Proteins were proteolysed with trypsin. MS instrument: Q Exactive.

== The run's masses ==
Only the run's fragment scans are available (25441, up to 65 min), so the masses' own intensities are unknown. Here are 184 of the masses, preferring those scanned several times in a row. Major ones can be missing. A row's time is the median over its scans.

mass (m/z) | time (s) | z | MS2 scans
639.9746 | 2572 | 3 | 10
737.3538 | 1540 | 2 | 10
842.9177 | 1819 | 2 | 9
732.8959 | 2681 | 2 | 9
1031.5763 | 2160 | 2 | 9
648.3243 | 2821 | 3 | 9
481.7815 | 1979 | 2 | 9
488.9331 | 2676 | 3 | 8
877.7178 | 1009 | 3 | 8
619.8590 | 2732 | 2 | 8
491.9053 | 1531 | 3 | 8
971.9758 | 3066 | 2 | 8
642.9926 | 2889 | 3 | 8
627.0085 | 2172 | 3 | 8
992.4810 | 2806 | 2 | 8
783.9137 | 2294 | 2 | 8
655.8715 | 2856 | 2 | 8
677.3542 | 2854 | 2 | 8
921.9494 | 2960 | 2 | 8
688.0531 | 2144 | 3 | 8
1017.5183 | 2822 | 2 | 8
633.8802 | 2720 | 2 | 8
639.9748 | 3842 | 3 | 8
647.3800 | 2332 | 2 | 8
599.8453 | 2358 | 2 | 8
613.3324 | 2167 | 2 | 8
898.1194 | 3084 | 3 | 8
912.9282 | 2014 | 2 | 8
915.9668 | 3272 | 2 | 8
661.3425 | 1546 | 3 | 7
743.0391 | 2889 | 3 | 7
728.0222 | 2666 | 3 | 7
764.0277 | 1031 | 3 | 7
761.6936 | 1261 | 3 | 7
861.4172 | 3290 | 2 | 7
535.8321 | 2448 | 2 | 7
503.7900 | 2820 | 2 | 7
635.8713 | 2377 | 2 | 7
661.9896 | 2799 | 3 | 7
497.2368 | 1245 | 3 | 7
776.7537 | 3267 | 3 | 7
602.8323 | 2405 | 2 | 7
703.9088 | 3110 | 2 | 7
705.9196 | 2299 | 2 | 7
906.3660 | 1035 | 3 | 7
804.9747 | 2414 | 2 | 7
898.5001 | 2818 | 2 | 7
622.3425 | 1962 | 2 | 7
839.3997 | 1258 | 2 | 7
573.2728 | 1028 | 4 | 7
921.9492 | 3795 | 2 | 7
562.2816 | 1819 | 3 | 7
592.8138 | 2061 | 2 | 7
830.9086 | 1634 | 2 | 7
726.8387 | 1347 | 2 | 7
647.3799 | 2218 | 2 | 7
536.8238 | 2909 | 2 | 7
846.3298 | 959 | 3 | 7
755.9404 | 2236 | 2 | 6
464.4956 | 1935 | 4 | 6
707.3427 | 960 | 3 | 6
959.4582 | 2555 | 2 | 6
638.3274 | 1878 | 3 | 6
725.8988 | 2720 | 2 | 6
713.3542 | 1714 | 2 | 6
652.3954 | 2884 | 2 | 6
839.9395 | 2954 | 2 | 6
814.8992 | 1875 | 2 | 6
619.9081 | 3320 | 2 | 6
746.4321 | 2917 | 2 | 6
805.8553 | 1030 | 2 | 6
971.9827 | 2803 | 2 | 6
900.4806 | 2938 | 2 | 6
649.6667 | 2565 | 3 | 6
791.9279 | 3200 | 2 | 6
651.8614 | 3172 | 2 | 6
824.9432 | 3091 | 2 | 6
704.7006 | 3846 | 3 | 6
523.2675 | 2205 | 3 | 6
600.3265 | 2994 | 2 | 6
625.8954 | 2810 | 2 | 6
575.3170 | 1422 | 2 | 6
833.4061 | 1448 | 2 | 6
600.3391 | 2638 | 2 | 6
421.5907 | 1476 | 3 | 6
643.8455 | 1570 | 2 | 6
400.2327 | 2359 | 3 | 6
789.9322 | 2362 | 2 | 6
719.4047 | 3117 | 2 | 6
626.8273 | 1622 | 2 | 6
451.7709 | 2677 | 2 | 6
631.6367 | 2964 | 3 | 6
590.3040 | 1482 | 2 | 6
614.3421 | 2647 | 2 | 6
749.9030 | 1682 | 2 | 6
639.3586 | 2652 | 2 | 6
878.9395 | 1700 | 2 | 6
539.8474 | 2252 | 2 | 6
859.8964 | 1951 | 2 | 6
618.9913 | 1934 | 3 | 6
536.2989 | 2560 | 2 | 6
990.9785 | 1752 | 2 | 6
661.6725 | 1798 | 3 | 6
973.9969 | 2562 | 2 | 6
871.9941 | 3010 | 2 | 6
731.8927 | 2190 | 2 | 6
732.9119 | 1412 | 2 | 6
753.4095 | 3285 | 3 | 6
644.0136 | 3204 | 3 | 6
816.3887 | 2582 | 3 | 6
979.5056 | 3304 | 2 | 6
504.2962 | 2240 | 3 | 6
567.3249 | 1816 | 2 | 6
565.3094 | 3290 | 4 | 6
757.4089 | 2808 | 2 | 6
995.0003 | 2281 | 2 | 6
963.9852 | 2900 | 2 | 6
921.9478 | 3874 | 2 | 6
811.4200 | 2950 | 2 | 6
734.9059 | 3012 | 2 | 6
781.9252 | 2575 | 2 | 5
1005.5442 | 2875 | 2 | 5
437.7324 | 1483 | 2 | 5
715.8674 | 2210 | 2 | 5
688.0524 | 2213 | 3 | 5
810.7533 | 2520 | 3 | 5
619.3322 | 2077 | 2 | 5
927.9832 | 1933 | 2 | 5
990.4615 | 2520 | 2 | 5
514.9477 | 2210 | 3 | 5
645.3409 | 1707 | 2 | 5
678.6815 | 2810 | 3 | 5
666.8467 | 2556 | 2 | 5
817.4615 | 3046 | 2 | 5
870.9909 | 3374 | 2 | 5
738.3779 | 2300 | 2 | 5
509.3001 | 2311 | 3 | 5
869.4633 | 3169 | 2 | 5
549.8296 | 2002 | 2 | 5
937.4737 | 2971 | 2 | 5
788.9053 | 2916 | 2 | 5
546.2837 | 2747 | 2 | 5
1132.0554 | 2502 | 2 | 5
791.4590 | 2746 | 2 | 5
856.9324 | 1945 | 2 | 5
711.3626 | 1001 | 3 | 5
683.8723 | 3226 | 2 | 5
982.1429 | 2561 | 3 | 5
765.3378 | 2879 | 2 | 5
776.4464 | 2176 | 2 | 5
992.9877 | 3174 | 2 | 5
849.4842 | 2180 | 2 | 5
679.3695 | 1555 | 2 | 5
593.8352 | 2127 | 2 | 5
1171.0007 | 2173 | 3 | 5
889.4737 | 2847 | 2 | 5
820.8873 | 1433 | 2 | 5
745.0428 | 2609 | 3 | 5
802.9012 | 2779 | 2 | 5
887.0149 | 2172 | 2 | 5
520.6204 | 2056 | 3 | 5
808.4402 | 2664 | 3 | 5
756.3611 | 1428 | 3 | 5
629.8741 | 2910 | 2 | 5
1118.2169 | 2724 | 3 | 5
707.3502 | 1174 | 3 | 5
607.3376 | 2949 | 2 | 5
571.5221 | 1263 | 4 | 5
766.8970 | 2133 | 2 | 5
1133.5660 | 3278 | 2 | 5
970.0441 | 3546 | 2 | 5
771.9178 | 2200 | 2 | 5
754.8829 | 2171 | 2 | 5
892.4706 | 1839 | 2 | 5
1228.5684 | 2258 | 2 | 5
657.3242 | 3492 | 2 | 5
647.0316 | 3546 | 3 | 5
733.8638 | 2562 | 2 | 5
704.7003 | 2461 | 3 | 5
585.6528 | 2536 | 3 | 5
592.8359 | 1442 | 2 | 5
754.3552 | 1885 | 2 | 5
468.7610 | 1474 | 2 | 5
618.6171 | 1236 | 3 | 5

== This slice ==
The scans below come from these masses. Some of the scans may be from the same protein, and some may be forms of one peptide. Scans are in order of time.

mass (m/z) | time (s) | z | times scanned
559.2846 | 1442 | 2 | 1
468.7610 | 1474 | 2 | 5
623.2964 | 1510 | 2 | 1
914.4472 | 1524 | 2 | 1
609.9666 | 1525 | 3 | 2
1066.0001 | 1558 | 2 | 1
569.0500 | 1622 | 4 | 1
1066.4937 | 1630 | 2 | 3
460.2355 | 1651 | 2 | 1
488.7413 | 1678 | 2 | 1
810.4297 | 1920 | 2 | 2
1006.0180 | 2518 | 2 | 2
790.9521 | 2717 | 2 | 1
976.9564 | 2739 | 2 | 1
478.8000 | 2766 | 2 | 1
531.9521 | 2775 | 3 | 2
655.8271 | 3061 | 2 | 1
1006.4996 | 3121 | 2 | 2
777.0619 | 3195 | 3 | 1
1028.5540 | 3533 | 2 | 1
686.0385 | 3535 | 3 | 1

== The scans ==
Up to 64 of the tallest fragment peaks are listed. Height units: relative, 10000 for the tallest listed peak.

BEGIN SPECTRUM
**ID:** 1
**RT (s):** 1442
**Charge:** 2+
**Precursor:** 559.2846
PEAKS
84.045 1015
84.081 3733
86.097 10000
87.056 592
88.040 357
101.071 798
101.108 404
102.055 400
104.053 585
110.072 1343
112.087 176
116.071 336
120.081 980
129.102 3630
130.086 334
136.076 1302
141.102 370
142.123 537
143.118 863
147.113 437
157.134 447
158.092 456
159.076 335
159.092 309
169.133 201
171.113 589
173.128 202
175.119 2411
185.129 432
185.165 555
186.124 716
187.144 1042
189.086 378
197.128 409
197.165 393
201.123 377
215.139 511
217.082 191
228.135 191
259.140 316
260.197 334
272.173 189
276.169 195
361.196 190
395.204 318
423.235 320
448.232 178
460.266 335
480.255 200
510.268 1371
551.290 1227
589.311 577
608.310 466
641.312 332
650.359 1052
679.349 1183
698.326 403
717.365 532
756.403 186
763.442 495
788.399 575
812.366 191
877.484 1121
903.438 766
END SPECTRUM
Suggested sequence: LTDAQEVWR (99%)
Labelled peaks:
y1+: 175.12
y2+: 361.20
y3+: 460.27
y4+: 589.31
y5+: 717.37
y6+: 788.40
y7+: 903.44
b2+: 215.14
y1-NH3+: 158.09
b2-H2O+: 197.13
a2+: 187.14
E-H2O immonium: 84.05
L/I immonium: 86.10
D immonium: 88.04
Q immonium: 101.07
E immonium: 102.06
R-NH3 immonium: 112.09
W immonium: 159.09
Likely co-fragmented peptide: AVTHAQAIANGMSFTR (3+, m/z 558.95): b2+ 171.11, y2+ 276.17, y3+ 423.24, b5+ 480.26, y4+ 510.27, b7+ 679.35, y6+ 698.33, y7+ 812.37

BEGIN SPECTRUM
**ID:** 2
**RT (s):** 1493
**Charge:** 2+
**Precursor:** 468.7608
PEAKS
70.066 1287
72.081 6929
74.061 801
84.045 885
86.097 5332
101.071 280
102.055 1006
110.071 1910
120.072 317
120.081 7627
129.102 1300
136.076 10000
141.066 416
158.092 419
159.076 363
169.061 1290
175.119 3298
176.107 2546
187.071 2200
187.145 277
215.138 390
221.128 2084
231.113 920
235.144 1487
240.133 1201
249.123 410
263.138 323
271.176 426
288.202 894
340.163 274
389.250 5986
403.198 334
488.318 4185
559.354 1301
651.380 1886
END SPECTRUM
Suggested sequence: EGVYVTLR (99%)
Labelled peaks:
y1+: 175.12
y2+: 288.20
y3+: 389.25
y4+: 488.32
y5+: 651.38
b2+: 187.07
y1-NH3+: 158.09
y2-NH3+: 271.18
b2-H2O+: 169.06
a1+: 102.06
a2+: 159.08
int(TL-CO): 187.15
int(TL): 215.14
int(VY-CO): 235.14
int(VY): 263.14
V immonium: 72.08
T immonium: 74.06
E-H2O immonium: 84.05
L/I immonium: 86.10
Y immonium: 136.08

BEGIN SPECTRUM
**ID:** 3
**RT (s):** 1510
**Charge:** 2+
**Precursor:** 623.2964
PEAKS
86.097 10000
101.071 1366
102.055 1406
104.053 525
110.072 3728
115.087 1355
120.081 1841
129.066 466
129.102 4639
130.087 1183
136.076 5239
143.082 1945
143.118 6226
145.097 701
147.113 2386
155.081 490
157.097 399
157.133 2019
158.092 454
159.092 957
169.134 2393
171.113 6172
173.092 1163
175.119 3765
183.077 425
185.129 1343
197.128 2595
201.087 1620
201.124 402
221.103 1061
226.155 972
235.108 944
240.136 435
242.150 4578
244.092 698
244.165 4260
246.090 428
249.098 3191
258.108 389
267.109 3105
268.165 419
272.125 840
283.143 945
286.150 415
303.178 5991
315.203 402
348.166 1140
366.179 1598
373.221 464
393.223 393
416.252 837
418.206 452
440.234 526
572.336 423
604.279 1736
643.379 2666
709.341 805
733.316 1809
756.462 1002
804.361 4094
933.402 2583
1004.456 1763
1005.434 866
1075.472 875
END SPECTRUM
Suggested sequence: GLAAEAEWDQR (99%)
Labelled peaks:
y1+: 175.12
y2+: 303.18
y3+: 418.21
y4+: 604.28
y5+: 733.32
y6+: 804.36
y7+: 933.40
y8+: 1004.46
y9+: 1075.47
b2+: 171.11
b3+: 242.15
y1-NH3+: 158.09
y2-NH3+: 286.15
a2+: 143.12
int(AA-CO): 115.09
int(AA): 143.08
int(LA-CO): 157.13
int(AE-CO): 173.09
int(AE-H2O): 183.08
int(LA): 185.13
int(AE): 201.09
int(DQ): 244.09
int(AAE): 272.13
L/I immonium: 86.10
Q immonium: 101.07
E immonium: 102.06
W immonium: 159.09
Likely co-fragmented peptide: EHVTKPVVGYIAGVTAPK (3+, m/z 622.69): y1+ 147.11, y2+ 244.17, b2+ 267.11, y3+ 315.20, b3+ 366.18, y4+ 416.25, y6+ 572.34, y7+ 643.38, y8+ 756.46

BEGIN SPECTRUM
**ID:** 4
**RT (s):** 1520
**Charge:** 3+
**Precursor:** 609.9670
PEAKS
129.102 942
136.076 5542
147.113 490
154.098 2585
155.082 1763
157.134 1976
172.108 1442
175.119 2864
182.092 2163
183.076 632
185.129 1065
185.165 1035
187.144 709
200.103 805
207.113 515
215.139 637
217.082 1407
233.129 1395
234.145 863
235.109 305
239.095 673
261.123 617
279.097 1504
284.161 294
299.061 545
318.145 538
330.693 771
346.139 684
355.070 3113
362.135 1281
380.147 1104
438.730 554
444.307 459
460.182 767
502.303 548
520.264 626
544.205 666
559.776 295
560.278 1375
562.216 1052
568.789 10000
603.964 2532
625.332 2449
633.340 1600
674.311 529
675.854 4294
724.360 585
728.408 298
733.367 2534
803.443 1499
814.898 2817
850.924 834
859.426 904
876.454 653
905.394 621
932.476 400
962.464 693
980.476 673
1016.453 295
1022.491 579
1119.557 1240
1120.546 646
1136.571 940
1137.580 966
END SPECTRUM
Suggested sequence: QAYDTLPYSESEIRR (99%)
Labelled peaks:
y1+: 175.12
y3+: 444.31
y5++: 330.69
y7+: 876.45
y7++: 438.73
y8++: 520.26
y9+: 1136.57
y9++: 568.79
y10++: 625.33
y11++: 675.85
y12++: 733.37
y13++: 814.90
b2+: 200.10
y7-NH3+: 859.43
y8-NH3+: 1022.49
y9-NH3++: 560.28
y12-H2O++: 724.36
b2-H2O+: 182.09
b2-NH3+: 183.08
b3-NH3+: 346.14
b4-H2O+: 460.18
b5-NH3+: 562.22
b6-H2O+: 674.31
a2+: 172.11
precursor-H2O+++: 603.96
int(TL-CO): 187.14
int(AY-CO): 207.11
int(TL): 215.14
int(DT): 217.08
int(PY-CO): 233.13
int(AY): 235.11
int(PY): 261.12
int(YD): 279.10
int(YDT-H2O): 362.14
int(YDT): 380.15
Y immonium: 136.08
y9+ iso1: 1137.58

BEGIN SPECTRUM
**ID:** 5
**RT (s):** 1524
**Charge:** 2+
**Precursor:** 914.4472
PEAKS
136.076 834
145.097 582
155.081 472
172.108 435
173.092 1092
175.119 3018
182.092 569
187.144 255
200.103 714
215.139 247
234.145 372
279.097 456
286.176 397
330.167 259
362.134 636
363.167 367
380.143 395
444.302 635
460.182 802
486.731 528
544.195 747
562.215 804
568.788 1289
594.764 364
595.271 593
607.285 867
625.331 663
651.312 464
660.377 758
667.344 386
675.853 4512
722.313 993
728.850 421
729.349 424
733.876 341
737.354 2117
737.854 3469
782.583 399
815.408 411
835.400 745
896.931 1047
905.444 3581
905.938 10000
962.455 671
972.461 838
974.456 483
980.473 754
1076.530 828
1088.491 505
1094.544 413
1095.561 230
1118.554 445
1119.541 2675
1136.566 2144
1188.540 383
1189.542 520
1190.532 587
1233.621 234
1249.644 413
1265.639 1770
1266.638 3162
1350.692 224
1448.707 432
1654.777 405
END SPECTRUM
Same neutral mass as scan 4, in a different charge state and at about the same time. The peaks in common include that scan's b2+, y1+, y3+, y9+, y9++, y10++ and y11++.
Suggested sequence: QAYDTLPYSESEIRR (99%)
Labelled peaks:
y1+: 175.12
y3+: 444.30
y5+: 660.38
y9+: 1136.57
y9++: 568.79
y10+: 1249.64
y10++: 625.33
y11+: 1350.69
y11++: 675.85
b2+: 200.10
b3+: 363.17
y9-H2O+: 1118.55
y9-NH3+: 1119.54
y11-NH3++: 667.34
y12-NH3+: 1448.71
b2-H2O+: 182.09
b4-H2O+: 460.18
b5-NH3+: 562.22
a2+: 172.11
precursor-H2O++: 905.44
precursor-NH3++: 905.94
int(TL-CO): 187.14
int(TL): 215.14
int(YD): 279.10
int(DTL): 330.17
int(YDT-H2O): 362.13
int(YDT): 380.14
Y immonium: 136.08

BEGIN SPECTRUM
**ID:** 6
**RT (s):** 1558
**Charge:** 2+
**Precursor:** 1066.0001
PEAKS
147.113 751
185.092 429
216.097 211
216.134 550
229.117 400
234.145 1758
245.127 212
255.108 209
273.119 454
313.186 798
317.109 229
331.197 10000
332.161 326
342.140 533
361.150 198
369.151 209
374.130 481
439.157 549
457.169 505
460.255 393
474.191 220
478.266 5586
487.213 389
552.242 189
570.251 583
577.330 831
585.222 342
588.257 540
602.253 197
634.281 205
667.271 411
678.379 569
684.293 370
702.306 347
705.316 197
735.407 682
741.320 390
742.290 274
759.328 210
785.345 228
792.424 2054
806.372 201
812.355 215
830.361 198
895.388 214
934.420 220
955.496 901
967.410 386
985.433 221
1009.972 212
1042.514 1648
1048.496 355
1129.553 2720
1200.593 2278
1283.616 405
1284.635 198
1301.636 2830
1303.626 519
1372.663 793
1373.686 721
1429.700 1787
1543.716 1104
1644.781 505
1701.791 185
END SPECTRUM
Suggested sequence: LDSGGGTNGATASSYGGTVFPSK (99%)
Labelled peaks:
y1+: 147.11
y2+: 234.15
y3+: 331.20
y4+: 478.27
y5+: 577.33
y6+: 678.38
y7+: 735.41
y8+: 792.42
y9+: 955.50
y10+: 1042.51
y11+: 1129.55
y12+: 1200.59
y13+: 1301.64
y14+: 1372.66
y15+: 1429.70
y16+: 1543.72
y17+: 1644.78
y18+: 1701.79
b2+: 229.12
b6+: 487.21
b7+: 588.26
b8+: 702.31
b9+: 759.33
b10+: 830.36
y2-H2O+: 216.13
y3-H2O+: 313.19
y4-H2O+: 460.26
y13-H2O+: 1283.62
b7-H2O+: 570.25
b8-H2O+: 684.29
b9-H2O+: 741.32
b9-NH3+: 742.29
b10-H2O+: 812.36
b12-NH3+: 985.43
int(PS): 185.09
int(TN): 216.10
int(FP): 245.13
int(GTN-H2O): 255.11
int(GTN): 273.12
int(DSGG): 317.11
int(FPS): 332.16

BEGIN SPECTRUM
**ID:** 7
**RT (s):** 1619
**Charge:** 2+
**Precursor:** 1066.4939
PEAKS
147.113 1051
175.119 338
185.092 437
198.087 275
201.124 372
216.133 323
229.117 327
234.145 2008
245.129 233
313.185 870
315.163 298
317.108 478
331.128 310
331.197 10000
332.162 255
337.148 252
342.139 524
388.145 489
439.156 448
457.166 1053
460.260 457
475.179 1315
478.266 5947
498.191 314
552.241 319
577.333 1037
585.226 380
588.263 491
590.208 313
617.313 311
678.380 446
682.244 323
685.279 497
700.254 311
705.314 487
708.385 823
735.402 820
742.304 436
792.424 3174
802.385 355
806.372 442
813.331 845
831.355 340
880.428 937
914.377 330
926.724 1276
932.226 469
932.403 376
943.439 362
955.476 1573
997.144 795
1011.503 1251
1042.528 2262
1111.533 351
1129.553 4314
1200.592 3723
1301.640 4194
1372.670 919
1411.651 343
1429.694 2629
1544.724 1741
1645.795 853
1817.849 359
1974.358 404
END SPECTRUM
Compared with scan 6, this peptide measures about 0.99 Da heavier. The peaks in common include that scan's y8+, y9+, y10+, y11+, y12+, y13+, y14+ and y15+. Shifted by that mass: that scan's b10+ to 831.36, y16+ to 1544.72.
Suggested sequence: LDSGGGTN(deam)GATASSYGGTVFPSK (99%)
Labelled peaks:
y1+: 147.11
y2+: 234.15
y3+: 331.20
y4+: 478.27
y5+: 577.33
y6+: 678.38
y7+: 735.40
y8+: 792.42
y9+: 955.48
y10+: 1042.53
y11+: 1129.55
y12+: 1200.59
y13+: 1301.64
y14+: 1372.67
y15+: 1429.69
y16+: 1544.72
b2+: 229.12
b7+: 588.26
b10+: 831.36
b11+: 932.40
y2-H2O+: 216.13
y3-H2O+: 313.19
y4-H2O+: 460.26
y11-H2O+: 1111.53
y21-H2O++: 943.44
b8-H2O+: 685.28
b9-H2O+: 742.30
b10-H2O+: 813.33
b11-H2O+: 914.38
a2+: 201.12
int(PS): 185.09
int(FP): 245.13
int(GGTV): 315.16
int(DSGG): 317.11
int(FPS): 332.16

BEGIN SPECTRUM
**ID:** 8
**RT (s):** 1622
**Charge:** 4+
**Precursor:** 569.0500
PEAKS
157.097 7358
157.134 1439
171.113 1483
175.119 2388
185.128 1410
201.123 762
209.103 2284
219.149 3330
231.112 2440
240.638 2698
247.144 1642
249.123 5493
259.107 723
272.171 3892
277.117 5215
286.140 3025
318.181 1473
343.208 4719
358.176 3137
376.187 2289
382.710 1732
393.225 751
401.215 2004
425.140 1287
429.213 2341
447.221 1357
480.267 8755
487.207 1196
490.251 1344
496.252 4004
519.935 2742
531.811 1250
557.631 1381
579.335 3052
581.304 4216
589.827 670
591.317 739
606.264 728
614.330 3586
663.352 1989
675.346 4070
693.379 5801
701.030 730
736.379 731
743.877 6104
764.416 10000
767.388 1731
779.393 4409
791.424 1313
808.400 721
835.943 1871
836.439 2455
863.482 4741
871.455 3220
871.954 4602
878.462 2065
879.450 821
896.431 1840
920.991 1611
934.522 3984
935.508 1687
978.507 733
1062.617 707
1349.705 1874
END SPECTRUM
Suggested sequence: VEFVALAHNDDKAVANVHAPR (98%)
Labelled peaks:
y1+: 175.12
y2+: 272.17
y3+: 343.21
y4+: 480.27
y4++: 240.64
y5+: 579.34
y6+: 693.38
y7+: 764.42
y7++: 382.71
y8+: 863.48
y9+: 934.52
y10+: 1062.62
y10++: 531.81
b3+: 376.19
b12+++: 447.22
b3-H2O+: 358.18
a2+: 201.12
int(FVA): 318.18
int(ALAH): 393.23

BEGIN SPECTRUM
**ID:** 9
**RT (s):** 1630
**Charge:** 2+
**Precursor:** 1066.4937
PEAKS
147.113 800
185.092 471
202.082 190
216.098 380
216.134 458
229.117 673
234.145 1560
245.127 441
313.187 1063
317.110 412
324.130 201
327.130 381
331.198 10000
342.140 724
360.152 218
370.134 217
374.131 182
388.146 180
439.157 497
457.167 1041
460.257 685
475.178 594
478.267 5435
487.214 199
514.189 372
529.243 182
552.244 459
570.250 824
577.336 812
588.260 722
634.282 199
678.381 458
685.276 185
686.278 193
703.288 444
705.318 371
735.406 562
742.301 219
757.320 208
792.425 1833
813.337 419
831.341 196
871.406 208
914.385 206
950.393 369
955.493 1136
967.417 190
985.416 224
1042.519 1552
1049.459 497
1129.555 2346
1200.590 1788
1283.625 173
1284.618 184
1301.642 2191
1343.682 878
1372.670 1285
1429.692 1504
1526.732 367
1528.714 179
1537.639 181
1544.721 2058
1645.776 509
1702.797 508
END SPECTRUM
The same precursor as scan 7 and at about the same time. Shared peaks include that scan's y9+, y10+, y11+, y12+, y13+, y14+, y15+ and y16+.
Suggested sequence: LDSGGGTN(deam)GATASSYGGTVFPSK (99%)
Labelled peaks:
y1+: 147.11
y2+: 234.15
y3+: 331.20
y4+: 478.27
y5+: 577.34
y6+: 678.38
y7+: 735.41
y8+: 792.43
y9+: 955.49
y10+: 1042.52
y11+: 1129.56
y12+: 1200.59
y13+: 1301.64
y14+: 1372.67
y15+: 1429.69
y16+: 1544.72
y17+: 1645.78
y18+: 1702.80
b2+: 229.12
b6+: 487.21
b7+: 588.26
b8+: 703.29
b10+: 831.34
y2-H2O+: 216.13
y3-H2O+: 313.19
y4-H2O+: 460.26
y13-H2O+: 1283.63
y13-NH3+: 1284.62
y19-H2O++: 871.41
b7-H2O+: 570.25
b8-H2O+: 685.28
b9-H2O+: 742.30
b10-H2O+: 813.34
b11-H2O+: 914.39
b12-H2O+: 985.42
b18-H2O+: 1537.64
int(PS): 185.09
int(SGG): 202.08
int(GGT): 216.10
int(FP): 245.13
int(DSGG): 317.11

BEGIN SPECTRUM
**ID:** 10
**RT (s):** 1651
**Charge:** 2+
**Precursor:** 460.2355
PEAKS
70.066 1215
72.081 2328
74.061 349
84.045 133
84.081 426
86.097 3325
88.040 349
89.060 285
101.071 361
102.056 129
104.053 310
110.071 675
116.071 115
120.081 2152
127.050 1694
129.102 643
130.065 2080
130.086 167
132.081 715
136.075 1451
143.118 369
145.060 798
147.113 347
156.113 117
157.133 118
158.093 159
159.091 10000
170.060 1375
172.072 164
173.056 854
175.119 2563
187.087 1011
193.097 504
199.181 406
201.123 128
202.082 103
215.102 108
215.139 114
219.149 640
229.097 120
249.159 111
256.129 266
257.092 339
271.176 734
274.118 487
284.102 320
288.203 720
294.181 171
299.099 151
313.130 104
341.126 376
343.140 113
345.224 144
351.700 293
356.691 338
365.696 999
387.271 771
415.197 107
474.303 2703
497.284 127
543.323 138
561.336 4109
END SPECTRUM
Suggested sequence: GDWSSVIR (99%)
Labelled peaks:
y1+: 175.12
y2+: 288.20
y3+: 387.27
y4+: 474.30
y5+: 561.34
b2+: 173.06
y1-NH3+: 158.09
y2-NH3+: 271.18
y5-H2O+: 543.32
y6-NH3++: 365.70
b3-H2O+: 341.13
a2+: 145.06
int(WS): 274.12
V immonium: 72.08
L/I immonium: 86.10
D immonium: 88.04
W immonium: 159.09

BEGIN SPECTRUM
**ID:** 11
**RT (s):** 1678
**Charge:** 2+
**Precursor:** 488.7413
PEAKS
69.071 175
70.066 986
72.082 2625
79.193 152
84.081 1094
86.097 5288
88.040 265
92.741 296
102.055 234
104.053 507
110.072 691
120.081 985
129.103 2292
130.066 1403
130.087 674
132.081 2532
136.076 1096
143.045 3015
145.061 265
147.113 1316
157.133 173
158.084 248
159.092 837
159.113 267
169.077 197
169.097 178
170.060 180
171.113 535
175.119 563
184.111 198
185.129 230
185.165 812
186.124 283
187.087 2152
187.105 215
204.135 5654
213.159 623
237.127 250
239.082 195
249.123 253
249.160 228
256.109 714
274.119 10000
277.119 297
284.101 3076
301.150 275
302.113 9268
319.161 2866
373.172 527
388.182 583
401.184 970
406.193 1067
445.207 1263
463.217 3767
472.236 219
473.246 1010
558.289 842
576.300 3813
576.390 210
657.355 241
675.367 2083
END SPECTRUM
Suggested sequence: DWVLGSN(deam)GK (99%)
Labelled peaks:
y1+: 147.11
y2+: 204.14
y3+: 319.16
y4+: 406.19
y5+: 463.22
y6+: 576.30
y7+: 675.37
b2+: 302.11
b3+: 401.18
y1-H2O+: 129.10
y1-NH3+: 130.09
y2-H2O+: 186.12
y2-NH3+: 187.11
y3-H2O+: 301.15
y4-H2O+: 388.18
y5-H2O+: 445.21
y6-H2O+: 558.29
y7-H2O+: 657.36
b2-H2O+: 284.10
a1+: 88.04
a2+: 274.12
int(GS): 145.06
int(LG): 171.11
int(VL-CO): 185.17
int(VL): 213.16
int(LGSN(deam)): 373.17
V immonium: 72.08
K-NH3 immonium: 84.08
L/I immonium: 86.10
W immonium: 159.09

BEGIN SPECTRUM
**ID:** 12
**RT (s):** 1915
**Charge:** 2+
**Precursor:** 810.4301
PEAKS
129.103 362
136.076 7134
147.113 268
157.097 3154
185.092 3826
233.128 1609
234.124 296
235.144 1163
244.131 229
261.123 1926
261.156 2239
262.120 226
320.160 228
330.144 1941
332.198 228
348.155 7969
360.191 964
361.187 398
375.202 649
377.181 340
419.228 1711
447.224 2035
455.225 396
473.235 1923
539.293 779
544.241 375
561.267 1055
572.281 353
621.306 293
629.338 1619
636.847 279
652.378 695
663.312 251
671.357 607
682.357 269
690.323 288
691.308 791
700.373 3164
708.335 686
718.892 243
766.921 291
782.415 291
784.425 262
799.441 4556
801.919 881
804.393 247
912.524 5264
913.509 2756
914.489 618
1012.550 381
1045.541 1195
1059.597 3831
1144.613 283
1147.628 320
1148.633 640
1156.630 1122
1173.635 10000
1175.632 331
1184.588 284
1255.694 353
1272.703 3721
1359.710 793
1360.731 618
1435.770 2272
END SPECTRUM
Suggested sequence: SPYVNFLVARPDNK (99%)
Labelled peaks:
y1+: 147.11
y2+: 261.16
y4+: 473.24
y5+: 629.34
y6+: 700.37
y7+: 799.44
y8+: 912.52
y9+: 1059.60
y10+: 1173.64
y11+: 1272.70
y12+: 1435.77
y13++: 766.92
b2+: 185.09
b3+: 348.16
b4+: 447.22
b5+: 561.27
b6+: 708.34
b10+: 1147.63
b12+: 1359.71
y1-H2O+: 129.10
y2-NH3+: 244.13
y4-H2O+: 455.23
y6-H2O+: 682.36
y7-NH3+: 782.42
b3-H2O+: 330.14
b5-NH3+: 544.24
b6-H2O+: 690.32
b6-NH3+: 691.31
b7-NH3+: 804.39
b12-H2O++: 671.36
a2+: 157.10
a3+: 320.16
a4+: 419.23
precursor-NH3++: 801.92
int(PY-CO): 233.13
int(NF-CO): 234.12
int(PY): 261.12
int(NF): 262.12
int(PYV): 360.19
int(VNF): 361.19
int(NFL): 375.20
int(YVN): 377.18
int(PYVNF): 621.31
Y immonium: 136.08

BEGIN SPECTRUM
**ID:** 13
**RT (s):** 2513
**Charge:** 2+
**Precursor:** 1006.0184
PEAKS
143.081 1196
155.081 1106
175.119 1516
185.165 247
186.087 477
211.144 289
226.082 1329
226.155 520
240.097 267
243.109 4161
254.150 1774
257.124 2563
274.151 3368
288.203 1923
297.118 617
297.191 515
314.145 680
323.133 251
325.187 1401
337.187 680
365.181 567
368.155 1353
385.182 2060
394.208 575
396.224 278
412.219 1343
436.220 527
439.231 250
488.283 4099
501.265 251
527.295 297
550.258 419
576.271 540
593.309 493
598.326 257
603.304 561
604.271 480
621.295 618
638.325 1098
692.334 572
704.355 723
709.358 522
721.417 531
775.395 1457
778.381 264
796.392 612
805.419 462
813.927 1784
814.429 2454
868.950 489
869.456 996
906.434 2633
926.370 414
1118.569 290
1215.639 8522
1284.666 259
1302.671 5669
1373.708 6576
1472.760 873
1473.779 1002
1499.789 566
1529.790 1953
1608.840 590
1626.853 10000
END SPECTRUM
Suggested sequence: unknown

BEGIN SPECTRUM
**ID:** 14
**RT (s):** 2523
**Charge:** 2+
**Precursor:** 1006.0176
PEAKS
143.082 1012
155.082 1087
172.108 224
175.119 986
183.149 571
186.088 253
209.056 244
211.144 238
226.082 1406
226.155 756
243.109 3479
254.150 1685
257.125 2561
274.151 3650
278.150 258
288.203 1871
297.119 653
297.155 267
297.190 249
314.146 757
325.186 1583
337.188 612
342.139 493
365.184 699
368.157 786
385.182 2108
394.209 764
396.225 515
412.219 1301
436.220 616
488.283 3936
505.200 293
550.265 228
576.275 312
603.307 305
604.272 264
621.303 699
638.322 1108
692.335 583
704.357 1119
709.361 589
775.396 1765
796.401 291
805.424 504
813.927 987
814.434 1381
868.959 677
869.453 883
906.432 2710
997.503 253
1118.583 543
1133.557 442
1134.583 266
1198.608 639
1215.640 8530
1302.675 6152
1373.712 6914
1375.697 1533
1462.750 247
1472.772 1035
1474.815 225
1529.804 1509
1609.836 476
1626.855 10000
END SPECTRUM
Suggested sequence: unidentified

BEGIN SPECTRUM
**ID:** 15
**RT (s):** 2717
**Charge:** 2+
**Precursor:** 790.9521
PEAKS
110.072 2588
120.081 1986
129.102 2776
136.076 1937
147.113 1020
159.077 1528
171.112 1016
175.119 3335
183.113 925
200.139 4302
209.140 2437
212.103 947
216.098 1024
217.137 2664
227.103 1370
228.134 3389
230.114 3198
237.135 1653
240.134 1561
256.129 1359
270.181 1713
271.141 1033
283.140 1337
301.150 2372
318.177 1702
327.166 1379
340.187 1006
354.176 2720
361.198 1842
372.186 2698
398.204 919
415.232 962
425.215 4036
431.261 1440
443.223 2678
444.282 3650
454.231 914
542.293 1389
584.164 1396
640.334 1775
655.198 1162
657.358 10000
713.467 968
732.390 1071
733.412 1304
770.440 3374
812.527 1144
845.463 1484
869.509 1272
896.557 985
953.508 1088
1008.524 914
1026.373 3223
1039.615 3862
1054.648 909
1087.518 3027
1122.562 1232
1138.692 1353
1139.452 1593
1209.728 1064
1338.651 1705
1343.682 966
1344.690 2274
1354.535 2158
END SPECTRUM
Suggested sequence: TGAAAAVGLVLPELNGK (99%)
Labelled peaks:
y1+: 147.11
y3+: 318.18
y4+: 431.26
y6+: 657.36
y7+: 770.44
y8+: 869.51
y10+: 1039.62
y11+: 1138.69
y12+: 1209.73
b2+: 159.08
b3+: 230.11
b4+: 301.15
b5+: 372.19
b6+: 443.22
b7+: 542.29
y1-H2O+: 129.10
y6-NH3+: 640.33
b3-H2O+: 212.10
b4-H2O+: 283.14
b5-H2O+: 354.18
b6-H2O+: 425.22
a6+: 415.23
int(AVG): 228.13
int(VGL): 270.18
int(GAAA): 271.14
int(LPE): 340.19
int(PELN): 454.23

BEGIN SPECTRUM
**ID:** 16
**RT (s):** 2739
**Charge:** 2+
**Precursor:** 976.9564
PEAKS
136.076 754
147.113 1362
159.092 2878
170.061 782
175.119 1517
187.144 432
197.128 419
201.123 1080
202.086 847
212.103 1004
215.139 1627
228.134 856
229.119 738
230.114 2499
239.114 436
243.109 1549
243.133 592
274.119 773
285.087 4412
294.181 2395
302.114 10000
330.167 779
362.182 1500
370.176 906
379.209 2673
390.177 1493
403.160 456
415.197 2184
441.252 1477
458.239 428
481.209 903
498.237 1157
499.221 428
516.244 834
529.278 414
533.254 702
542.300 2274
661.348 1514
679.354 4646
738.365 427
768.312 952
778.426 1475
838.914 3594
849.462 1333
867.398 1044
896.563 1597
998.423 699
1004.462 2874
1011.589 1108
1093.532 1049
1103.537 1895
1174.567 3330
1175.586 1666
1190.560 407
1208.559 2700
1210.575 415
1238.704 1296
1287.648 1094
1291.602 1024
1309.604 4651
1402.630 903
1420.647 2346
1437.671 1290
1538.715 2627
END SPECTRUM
Suggested sequence: WDITQTDDEAVHTFFK (99%)
Labelled peaks:
y1+: 147.11
y2+: 294.18
y3+: 441.25
y4+: 542.30
y5+: 679.35
y6+: 778.43
y7+: 849.46
y9+: 1093.53
y10+: 1208.56
y11+: 1309.60
y12+: 1437.67
y13+: 1538.72
b2+: 302.11
b3+: 415.20
b4+: 516.24
y5-H2O+: 661.35
y11-H2O+: 1291.60
y12-NH3+: 1420.65
b4-H2O+: 498.24
a2+: 274.12
int(IT-CO): 187.14
int(IT-H2O): 197.13
int(DI-CO): 201.12
int(TQ-H2O): 212.10
int(IT): 215.14
int(DI): 229.12
int(TQ): 230.11
int(HT): 239.11
int(DIT): 330.17
int(HTFF): 533.25
W immonium: 159.09

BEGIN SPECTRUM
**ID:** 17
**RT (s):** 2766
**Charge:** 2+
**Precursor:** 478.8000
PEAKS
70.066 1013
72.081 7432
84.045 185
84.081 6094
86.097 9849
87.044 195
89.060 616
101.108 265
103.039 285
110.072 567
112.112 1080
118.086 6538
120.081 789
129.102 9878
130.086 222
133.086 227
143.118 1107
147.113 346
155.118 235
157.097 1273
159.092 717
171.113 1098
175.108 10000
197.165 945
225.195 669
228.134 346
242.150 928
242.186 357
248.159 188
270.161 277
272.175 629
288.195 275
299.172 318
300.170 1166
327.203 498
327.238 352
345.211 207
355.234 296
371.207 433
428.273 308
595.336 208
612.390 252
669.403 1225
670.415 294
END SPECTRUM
Suggested sequence: KIWLAGLGV (99%)
Labelled peaks:
y1+: 118.09
y2+: 175.11
y3+: 288.20
y4+: 345.21
b2+: 242.19
b3+: 428.27
b5+: 612.39
b6+: 669.40
y2-H2O+: 157.10
y4-H2O+: 327.20
a1+: 101.11
int(GL-CO): 143.12
int(GL): 171.11
int(GLG): 228.13
int(LAG): 242.15
int(IW-CO): 272.18
int(AGLG): 299.17
int(IW): 300.17
int(LAGL): 355.23
int(WLA): 371.21
V immonium: 72.08
K-NH3 immonium: 84.08
L/I immonium: 86.10
W immonium: 159.09

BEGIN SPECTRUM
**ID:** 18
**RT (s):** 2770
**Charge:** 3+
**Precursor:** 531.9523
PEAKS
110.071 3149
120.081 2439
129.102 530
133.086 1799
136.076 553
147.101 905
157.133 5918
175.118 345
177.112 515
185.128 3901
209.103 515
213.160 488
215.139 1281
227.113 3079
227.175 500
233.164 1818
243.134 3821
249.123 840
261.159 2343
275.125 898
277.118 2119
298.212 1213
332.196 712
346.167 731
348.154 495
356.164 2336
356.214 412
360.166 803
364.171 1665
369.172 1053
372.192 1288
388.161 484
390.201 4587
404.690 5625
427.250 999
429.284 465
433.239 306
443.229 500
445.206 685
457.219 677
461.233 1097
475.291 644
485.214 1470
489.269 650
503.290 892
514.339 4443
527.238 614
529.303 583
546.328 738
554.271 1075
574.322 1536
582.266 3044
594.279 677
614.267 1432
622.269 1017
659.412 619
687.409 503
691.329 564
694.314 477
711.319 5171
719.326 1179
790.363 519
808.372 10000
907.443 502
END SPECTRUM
Suggested sequence: ALLEFLVPPSYHHA (99%)
Labelled peaks:
y2+: 227.11
y3+: 364.17
y4+: 527.24
y5+: 614.27
y6+: 711.32
y6++: 356.16
y7+: 808.37
y7++: 404.69
y8+: 907.44
b2+: 185.13
b3+: 298.21
b4+: 427.25
b5+: 574.32
b6+: 687.41
y2-H2O+: 209.10
y7-H2O+: 790.36
a2+: 157.13
a5+: 546.33
a6+: 659.41
int(LV): 213.16
int(LE-CO): 215.14
int(LL): 227.18
int(FL-CO): 233.16
int(LE): 243.13
int(EF-CO): 249.12
int(FL): 261.16
int(HH): 275.13
int(EF): 277.12
int(PSY): 348.15
int(LLE): 356.21
int(LEF-H2O): 372.19
int(SYH): 388.16
int(LEF): 390.20
int(PPSY): 445.21
int(PSYH): 485.21
int(EFLV): 489.27
int(PPSYH): 582.27
int(PSYHH): 622.27
int(PPSYHH): 719.33
H immonium: 110.07
F immonium: 120.08
Y immonium: 136.08

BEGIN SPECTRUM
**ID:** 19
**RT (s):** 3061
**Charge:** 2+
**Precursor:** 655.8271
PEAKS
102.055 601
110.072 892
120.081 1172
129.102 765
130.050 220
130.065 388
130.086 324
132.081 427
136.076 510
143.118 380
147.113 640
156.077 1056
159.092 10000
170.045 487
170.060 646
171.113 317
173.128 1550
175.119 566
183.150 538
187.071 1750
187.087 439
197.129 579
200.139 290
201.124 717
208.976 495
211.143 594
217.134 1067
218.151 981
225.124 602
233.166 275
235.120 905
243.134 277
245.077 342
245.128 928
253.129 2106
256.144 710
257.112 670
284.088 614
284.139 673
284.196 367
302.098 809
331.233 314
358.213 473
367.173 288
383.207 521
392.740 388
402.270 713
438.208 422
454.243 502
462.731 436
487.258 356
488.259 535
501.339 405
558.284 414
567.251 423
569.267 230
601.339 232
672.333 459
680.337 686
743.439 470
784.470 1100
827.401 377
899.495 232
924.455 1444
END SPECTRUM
Suggested sequence: SLWPFLEANPH (99%)
Labelled peaks:
y1+: 156.08
y2+: 253.13
y3+: 367.17
y4+: 438.21
y5+: 567.25
y6+: 680.34
y7+: 827.40
y8+: 924.46
y8++: 462.73
b2+: 201.12
y2-H2O+: 235.12
a2+: 173.13
int(PF-CO): 217.13
int(LE-H2O): 225.12
int(LE): 243.13
int(PF): 245.13
int(WP-CO): 256.14
int(WP): 284.14
int(PFL): 358.21
int(PFLE): 487.26
int(PFLEAN): 672.33
E immonium: 102.06
H immonium: 110.07
F immonium: 120.08
W immonium: 159.09

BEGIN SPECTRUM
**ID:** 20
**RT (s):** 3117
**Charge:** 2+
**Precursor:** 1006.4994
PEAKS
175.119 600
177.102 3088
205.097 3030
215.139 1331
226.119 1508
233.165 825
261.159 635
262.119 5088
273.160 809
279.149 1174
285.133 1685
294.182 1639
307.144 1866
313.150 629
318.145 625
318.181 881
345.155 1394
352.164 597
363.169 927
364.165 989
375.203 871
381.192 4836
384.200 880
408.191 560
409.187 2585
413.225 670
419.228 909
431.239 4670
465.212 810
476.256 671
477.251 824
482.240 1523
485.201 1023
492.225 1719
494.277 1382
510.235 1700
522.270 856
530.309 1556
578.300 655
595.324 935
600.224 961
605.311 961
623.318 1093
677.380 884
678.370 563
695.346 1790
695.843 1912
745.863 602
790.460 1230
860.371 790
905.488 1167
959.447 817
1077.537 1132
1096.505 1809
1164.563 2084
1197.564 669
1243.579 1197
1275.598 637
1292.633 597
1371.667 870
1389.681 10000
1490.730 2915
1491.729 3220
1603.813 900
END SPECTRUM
Suggested sequence: GFGFITPQSGDDLFVHFK (99%)
Labelled peaks:
y2+: 294.18
y3+: 431.24
y4+: 530.31
y5+: 677.38
y6+: 790.46
y7+: 905.49
y9+: 1077.54
y10+: 1164.56
y11+: 1292.63
y12+: 1389.68
y12++: 695.35
y13+: 1490.73
y13++: 745.86
y14+: 1603.81
b2+: 205.10
b3+: 262.12
b4+: 409.19
b5+: 522.27
b6+: 623.32
y11-NH3+: 1275.60
y12-H2O+: 1371.67
b6-H2O+: 605.31
a2+: 177.10
a4+: 381.19
a5+: 494.28
a6+: 595.32
int(IT): 215.14
int(PQ): 226.12
int(FI-CO): 233.17
int(FI): 261.16
int(HF): 285.13
int(PQS): 313.15
int(GFI): 318.18
int(FGF): 352.16
int(FVH): 384.20
int(GFIT): 419.23
int(PQSGD): 485.20
int(PQSGDD): 600.22
y12++ iso1: 695.84
y13+ iso1: 1491.73

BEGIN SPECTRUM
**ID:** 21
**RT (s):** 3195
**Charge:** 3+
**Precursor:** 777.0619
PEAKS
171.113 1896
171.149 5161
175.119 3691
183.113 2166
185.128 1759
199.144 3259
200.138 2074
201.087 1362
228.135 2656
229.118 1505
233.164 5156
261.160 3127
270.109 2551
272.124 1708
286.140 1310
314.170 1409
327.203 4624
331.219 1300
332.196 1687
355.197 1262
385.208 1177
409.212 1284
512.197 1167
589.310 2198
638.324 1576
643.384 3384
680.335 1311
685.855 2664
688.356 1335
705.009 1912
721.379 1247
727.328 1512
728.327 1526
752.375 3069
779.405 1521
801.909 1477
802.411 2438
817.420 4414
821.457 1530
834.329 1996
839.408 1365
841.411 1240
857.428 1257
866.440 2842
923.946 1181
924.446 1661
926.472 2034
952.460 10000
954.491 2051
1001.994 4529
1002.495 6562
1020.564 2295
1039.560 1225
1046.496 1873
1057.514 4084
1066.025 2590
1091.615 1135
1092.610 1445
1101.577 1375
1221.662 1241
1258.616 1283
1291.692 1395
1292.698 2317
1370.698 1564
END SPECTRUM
Suggested sequence: VVQVGDEVEVMVLDIDEERR (99%)
Labelled peaks:
y1+: 175.12
y2+: 331.22
y4+: 589.31
y6+: 817.42
y6++: 409.21
y10++: 638.32
y12++: 752.38
y13++: 801.91
y14++: 866.44
y15++: 923.95
y16++: 952.46
y17++: 1001.99
y18++: 1066.03
b2+: 199.14
b3+: 327.20
y10-NH3+: 1258.62
y14-H2O++: 857.43
y18-NH3++: 1057.51
a2+: 171.15
int(VQ-CO): 200.14
int(VQ): 228.14
int(EV): 229.12
int(VGD): 272.12
y13++ iso1: 802.41
y15++ iso1: 924.45
y17++ iso1: 1002.50

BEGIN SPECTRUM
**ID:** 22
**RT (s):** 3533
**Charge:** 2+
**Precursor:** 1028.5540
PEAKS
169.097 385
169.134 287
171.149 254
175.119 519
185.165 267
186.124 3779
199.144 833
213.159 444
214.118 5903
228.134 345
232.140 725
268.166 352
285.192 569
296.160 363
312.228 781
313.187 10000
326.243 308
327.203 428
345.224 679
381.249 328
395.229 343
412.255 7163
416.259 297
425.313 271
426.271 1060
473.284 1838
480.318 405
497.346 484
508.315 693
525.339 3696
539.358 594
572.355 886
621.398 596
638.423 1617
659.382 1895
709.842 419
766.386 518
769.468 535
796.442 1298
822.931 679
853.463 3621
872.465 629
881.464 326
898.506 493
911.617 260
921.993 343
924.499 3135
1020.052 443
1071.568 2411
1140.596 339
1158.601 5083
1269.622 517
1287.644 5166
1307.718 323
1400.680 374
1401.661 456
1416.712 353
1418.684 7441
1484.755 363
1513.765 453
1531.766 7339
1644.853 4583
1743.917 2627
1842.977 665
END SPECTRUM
Suggested sequence: NVVVILMESFAGHSVGALGR (99%)
Labelled peaks:
y1+: 175.12
y2+: 232.14
y3+: 345.22
y4+: 416.26
y5+: 473.28
y6+: 572.36
y7+: 659.38
y8+: 796.44
y9+: 853.46
y10+: 924.50
y11+: 1071.57
y12+: 1158.60
y13+: 1287.64
y14+: 1418.68
y14++: 709.84
y15+: 1531.77
y15++: 766.39
y16+: 1644.85
y16++: 822.93
y17+: 1743.92
y17++: 872.47
y18+: 1842.98
y18++: 921.99
b2+: 214.12
b3+: 313.19
b4+: 412.26
b5+: 525.34
b6+: 638.42
b7+: 769.47
b8+: 898.51
b14+: 1484.76
y12-H2O+: 1140.60
y13-H2O+: 1269.62
y14-H2O+: 1400.68
y14-NH3+: 1401.66
y15-H2O+: 1513.77
b3-NH3+: 296.16
b4-NH3+: 395.23
b5-NH3+: 508.32
b6-NH3+: 621.40
a2+: 186.12
a3+: 285.19
a5+: 497.35
int(VV-CO): 171.15
int(VI-CO): 185.17
int(VV): 199.14
int(VI): 213.16
int(VGA): 228.13
int(VVI): 312.23
int(VIL): 326.24
int(VVIL): 425.31

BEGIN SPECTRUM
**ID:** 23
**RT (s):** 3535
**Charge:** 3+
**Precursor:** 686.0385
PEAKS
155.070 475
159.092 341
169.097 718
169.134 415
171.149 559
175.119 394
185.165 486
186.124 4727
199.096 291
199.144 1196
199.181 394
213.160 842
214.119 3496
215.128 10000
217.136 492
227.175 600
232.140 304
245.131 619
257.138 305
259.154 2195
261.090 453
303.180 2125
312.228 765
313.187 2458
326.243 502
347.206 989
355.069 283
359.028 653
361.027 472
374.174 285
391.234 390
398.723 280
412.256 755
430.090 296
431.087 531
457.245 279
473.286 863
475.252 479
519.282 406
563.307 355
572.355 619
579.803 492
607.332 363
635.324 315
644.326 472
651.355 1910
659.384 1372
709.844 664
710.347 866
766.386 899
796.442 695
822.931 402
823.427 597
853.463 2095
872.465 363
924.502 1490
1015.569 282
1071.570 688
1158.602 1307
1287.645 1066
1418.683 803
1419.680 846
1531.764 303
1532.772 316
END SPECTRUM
The same neutral mass as scan 22, in a different charge state and at about the same time. Shared peaks include that scan's y12+, y13+, y14+, y14++, y15+, y15++, y16++ and y17++.
Suggested sequence: NVVVILMESFAGHSVGALGR (99%)
Labelled peaks:
y1+: 175.12
y2+: 232.14
y5+: 473.29
y6+: 572.36
y7+: 659.38
y8+: 796.44
y8++: 398.72
y9+: 853.46
y10+: 924.50
y11+: 1071.57
y12+: 1158.60
y12++: 579.80
y13+: 1287.65
y13++: 644.33
y14+: 1418.68
y14++: 709.84
y15+: 1531.76
y15++: 766.39
y16++: 822.93
y17++: 872.47
b2+: 214.12
b3+: 313.19
b4+: 412.26
y13-H2O++: 635.32
a2+: 186.12
int(VV-CO): 171.15
int(VI-CO): 185.17
int(VV): 199.14
int(IL-CO): 199.18
int(VI): 213.16
int(LM-CO): 217.14
int(IL): 227.18
int(LM): 245.13
int(ME): 261.09
int(VVI): 312.23
int(VIL): 326.24
int(LME): 374.17
y14++ iso1: 710.35
y16++ iso1: 823.43
y14+ iso1: 1419.68
y15+ iso1: 1532.77

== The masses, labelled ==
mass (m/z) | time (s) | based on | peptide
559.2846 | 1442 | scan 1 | LTDAQEVWR
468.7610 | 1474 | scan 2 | EGVYVTLR
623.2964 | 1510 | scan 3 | GLAAEAEWDQR
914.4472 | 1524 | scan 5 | QAYDTLPYSESEIRR
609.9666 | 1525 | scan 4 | QAYDTLPYSESEIRR
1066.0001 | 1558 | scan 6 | LDSGGGTNGATASSYGGTVFPSK
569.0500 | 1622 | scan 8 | VEFVALAHNDDKAVANVHAPR
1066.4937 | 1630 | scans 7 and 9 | LDSGGGTN(deam)GATASSYGGTVFPSK
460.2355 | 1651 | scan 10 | GDWSSVIR
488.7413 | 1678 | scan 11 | DWVLGSN(deam)GK
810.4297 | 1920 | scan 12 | SPYVNFLVARPDNK
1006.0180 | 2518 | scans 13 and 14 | not assigned
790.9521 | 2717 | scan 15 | TGAAAAVGLVLPELNGK
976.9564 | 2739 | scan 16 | WDITQTDDEAVHTFFK
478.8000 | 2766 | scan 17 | KIWLAGLGV
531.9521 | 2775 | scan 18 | ALLEFLVPPSYHHA
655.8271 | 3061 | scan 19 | SLWPFLEANPH
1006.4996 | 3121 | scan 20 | GFGFITPQSGDDLFVHFK
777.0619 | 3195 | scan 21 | VVQVGDEVEVMVLDIDEERR
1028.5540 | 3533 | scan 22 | NVVVILMESFAGHSVGALGR
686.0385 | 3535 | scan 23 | NVVVILMESFAGHSVGALGR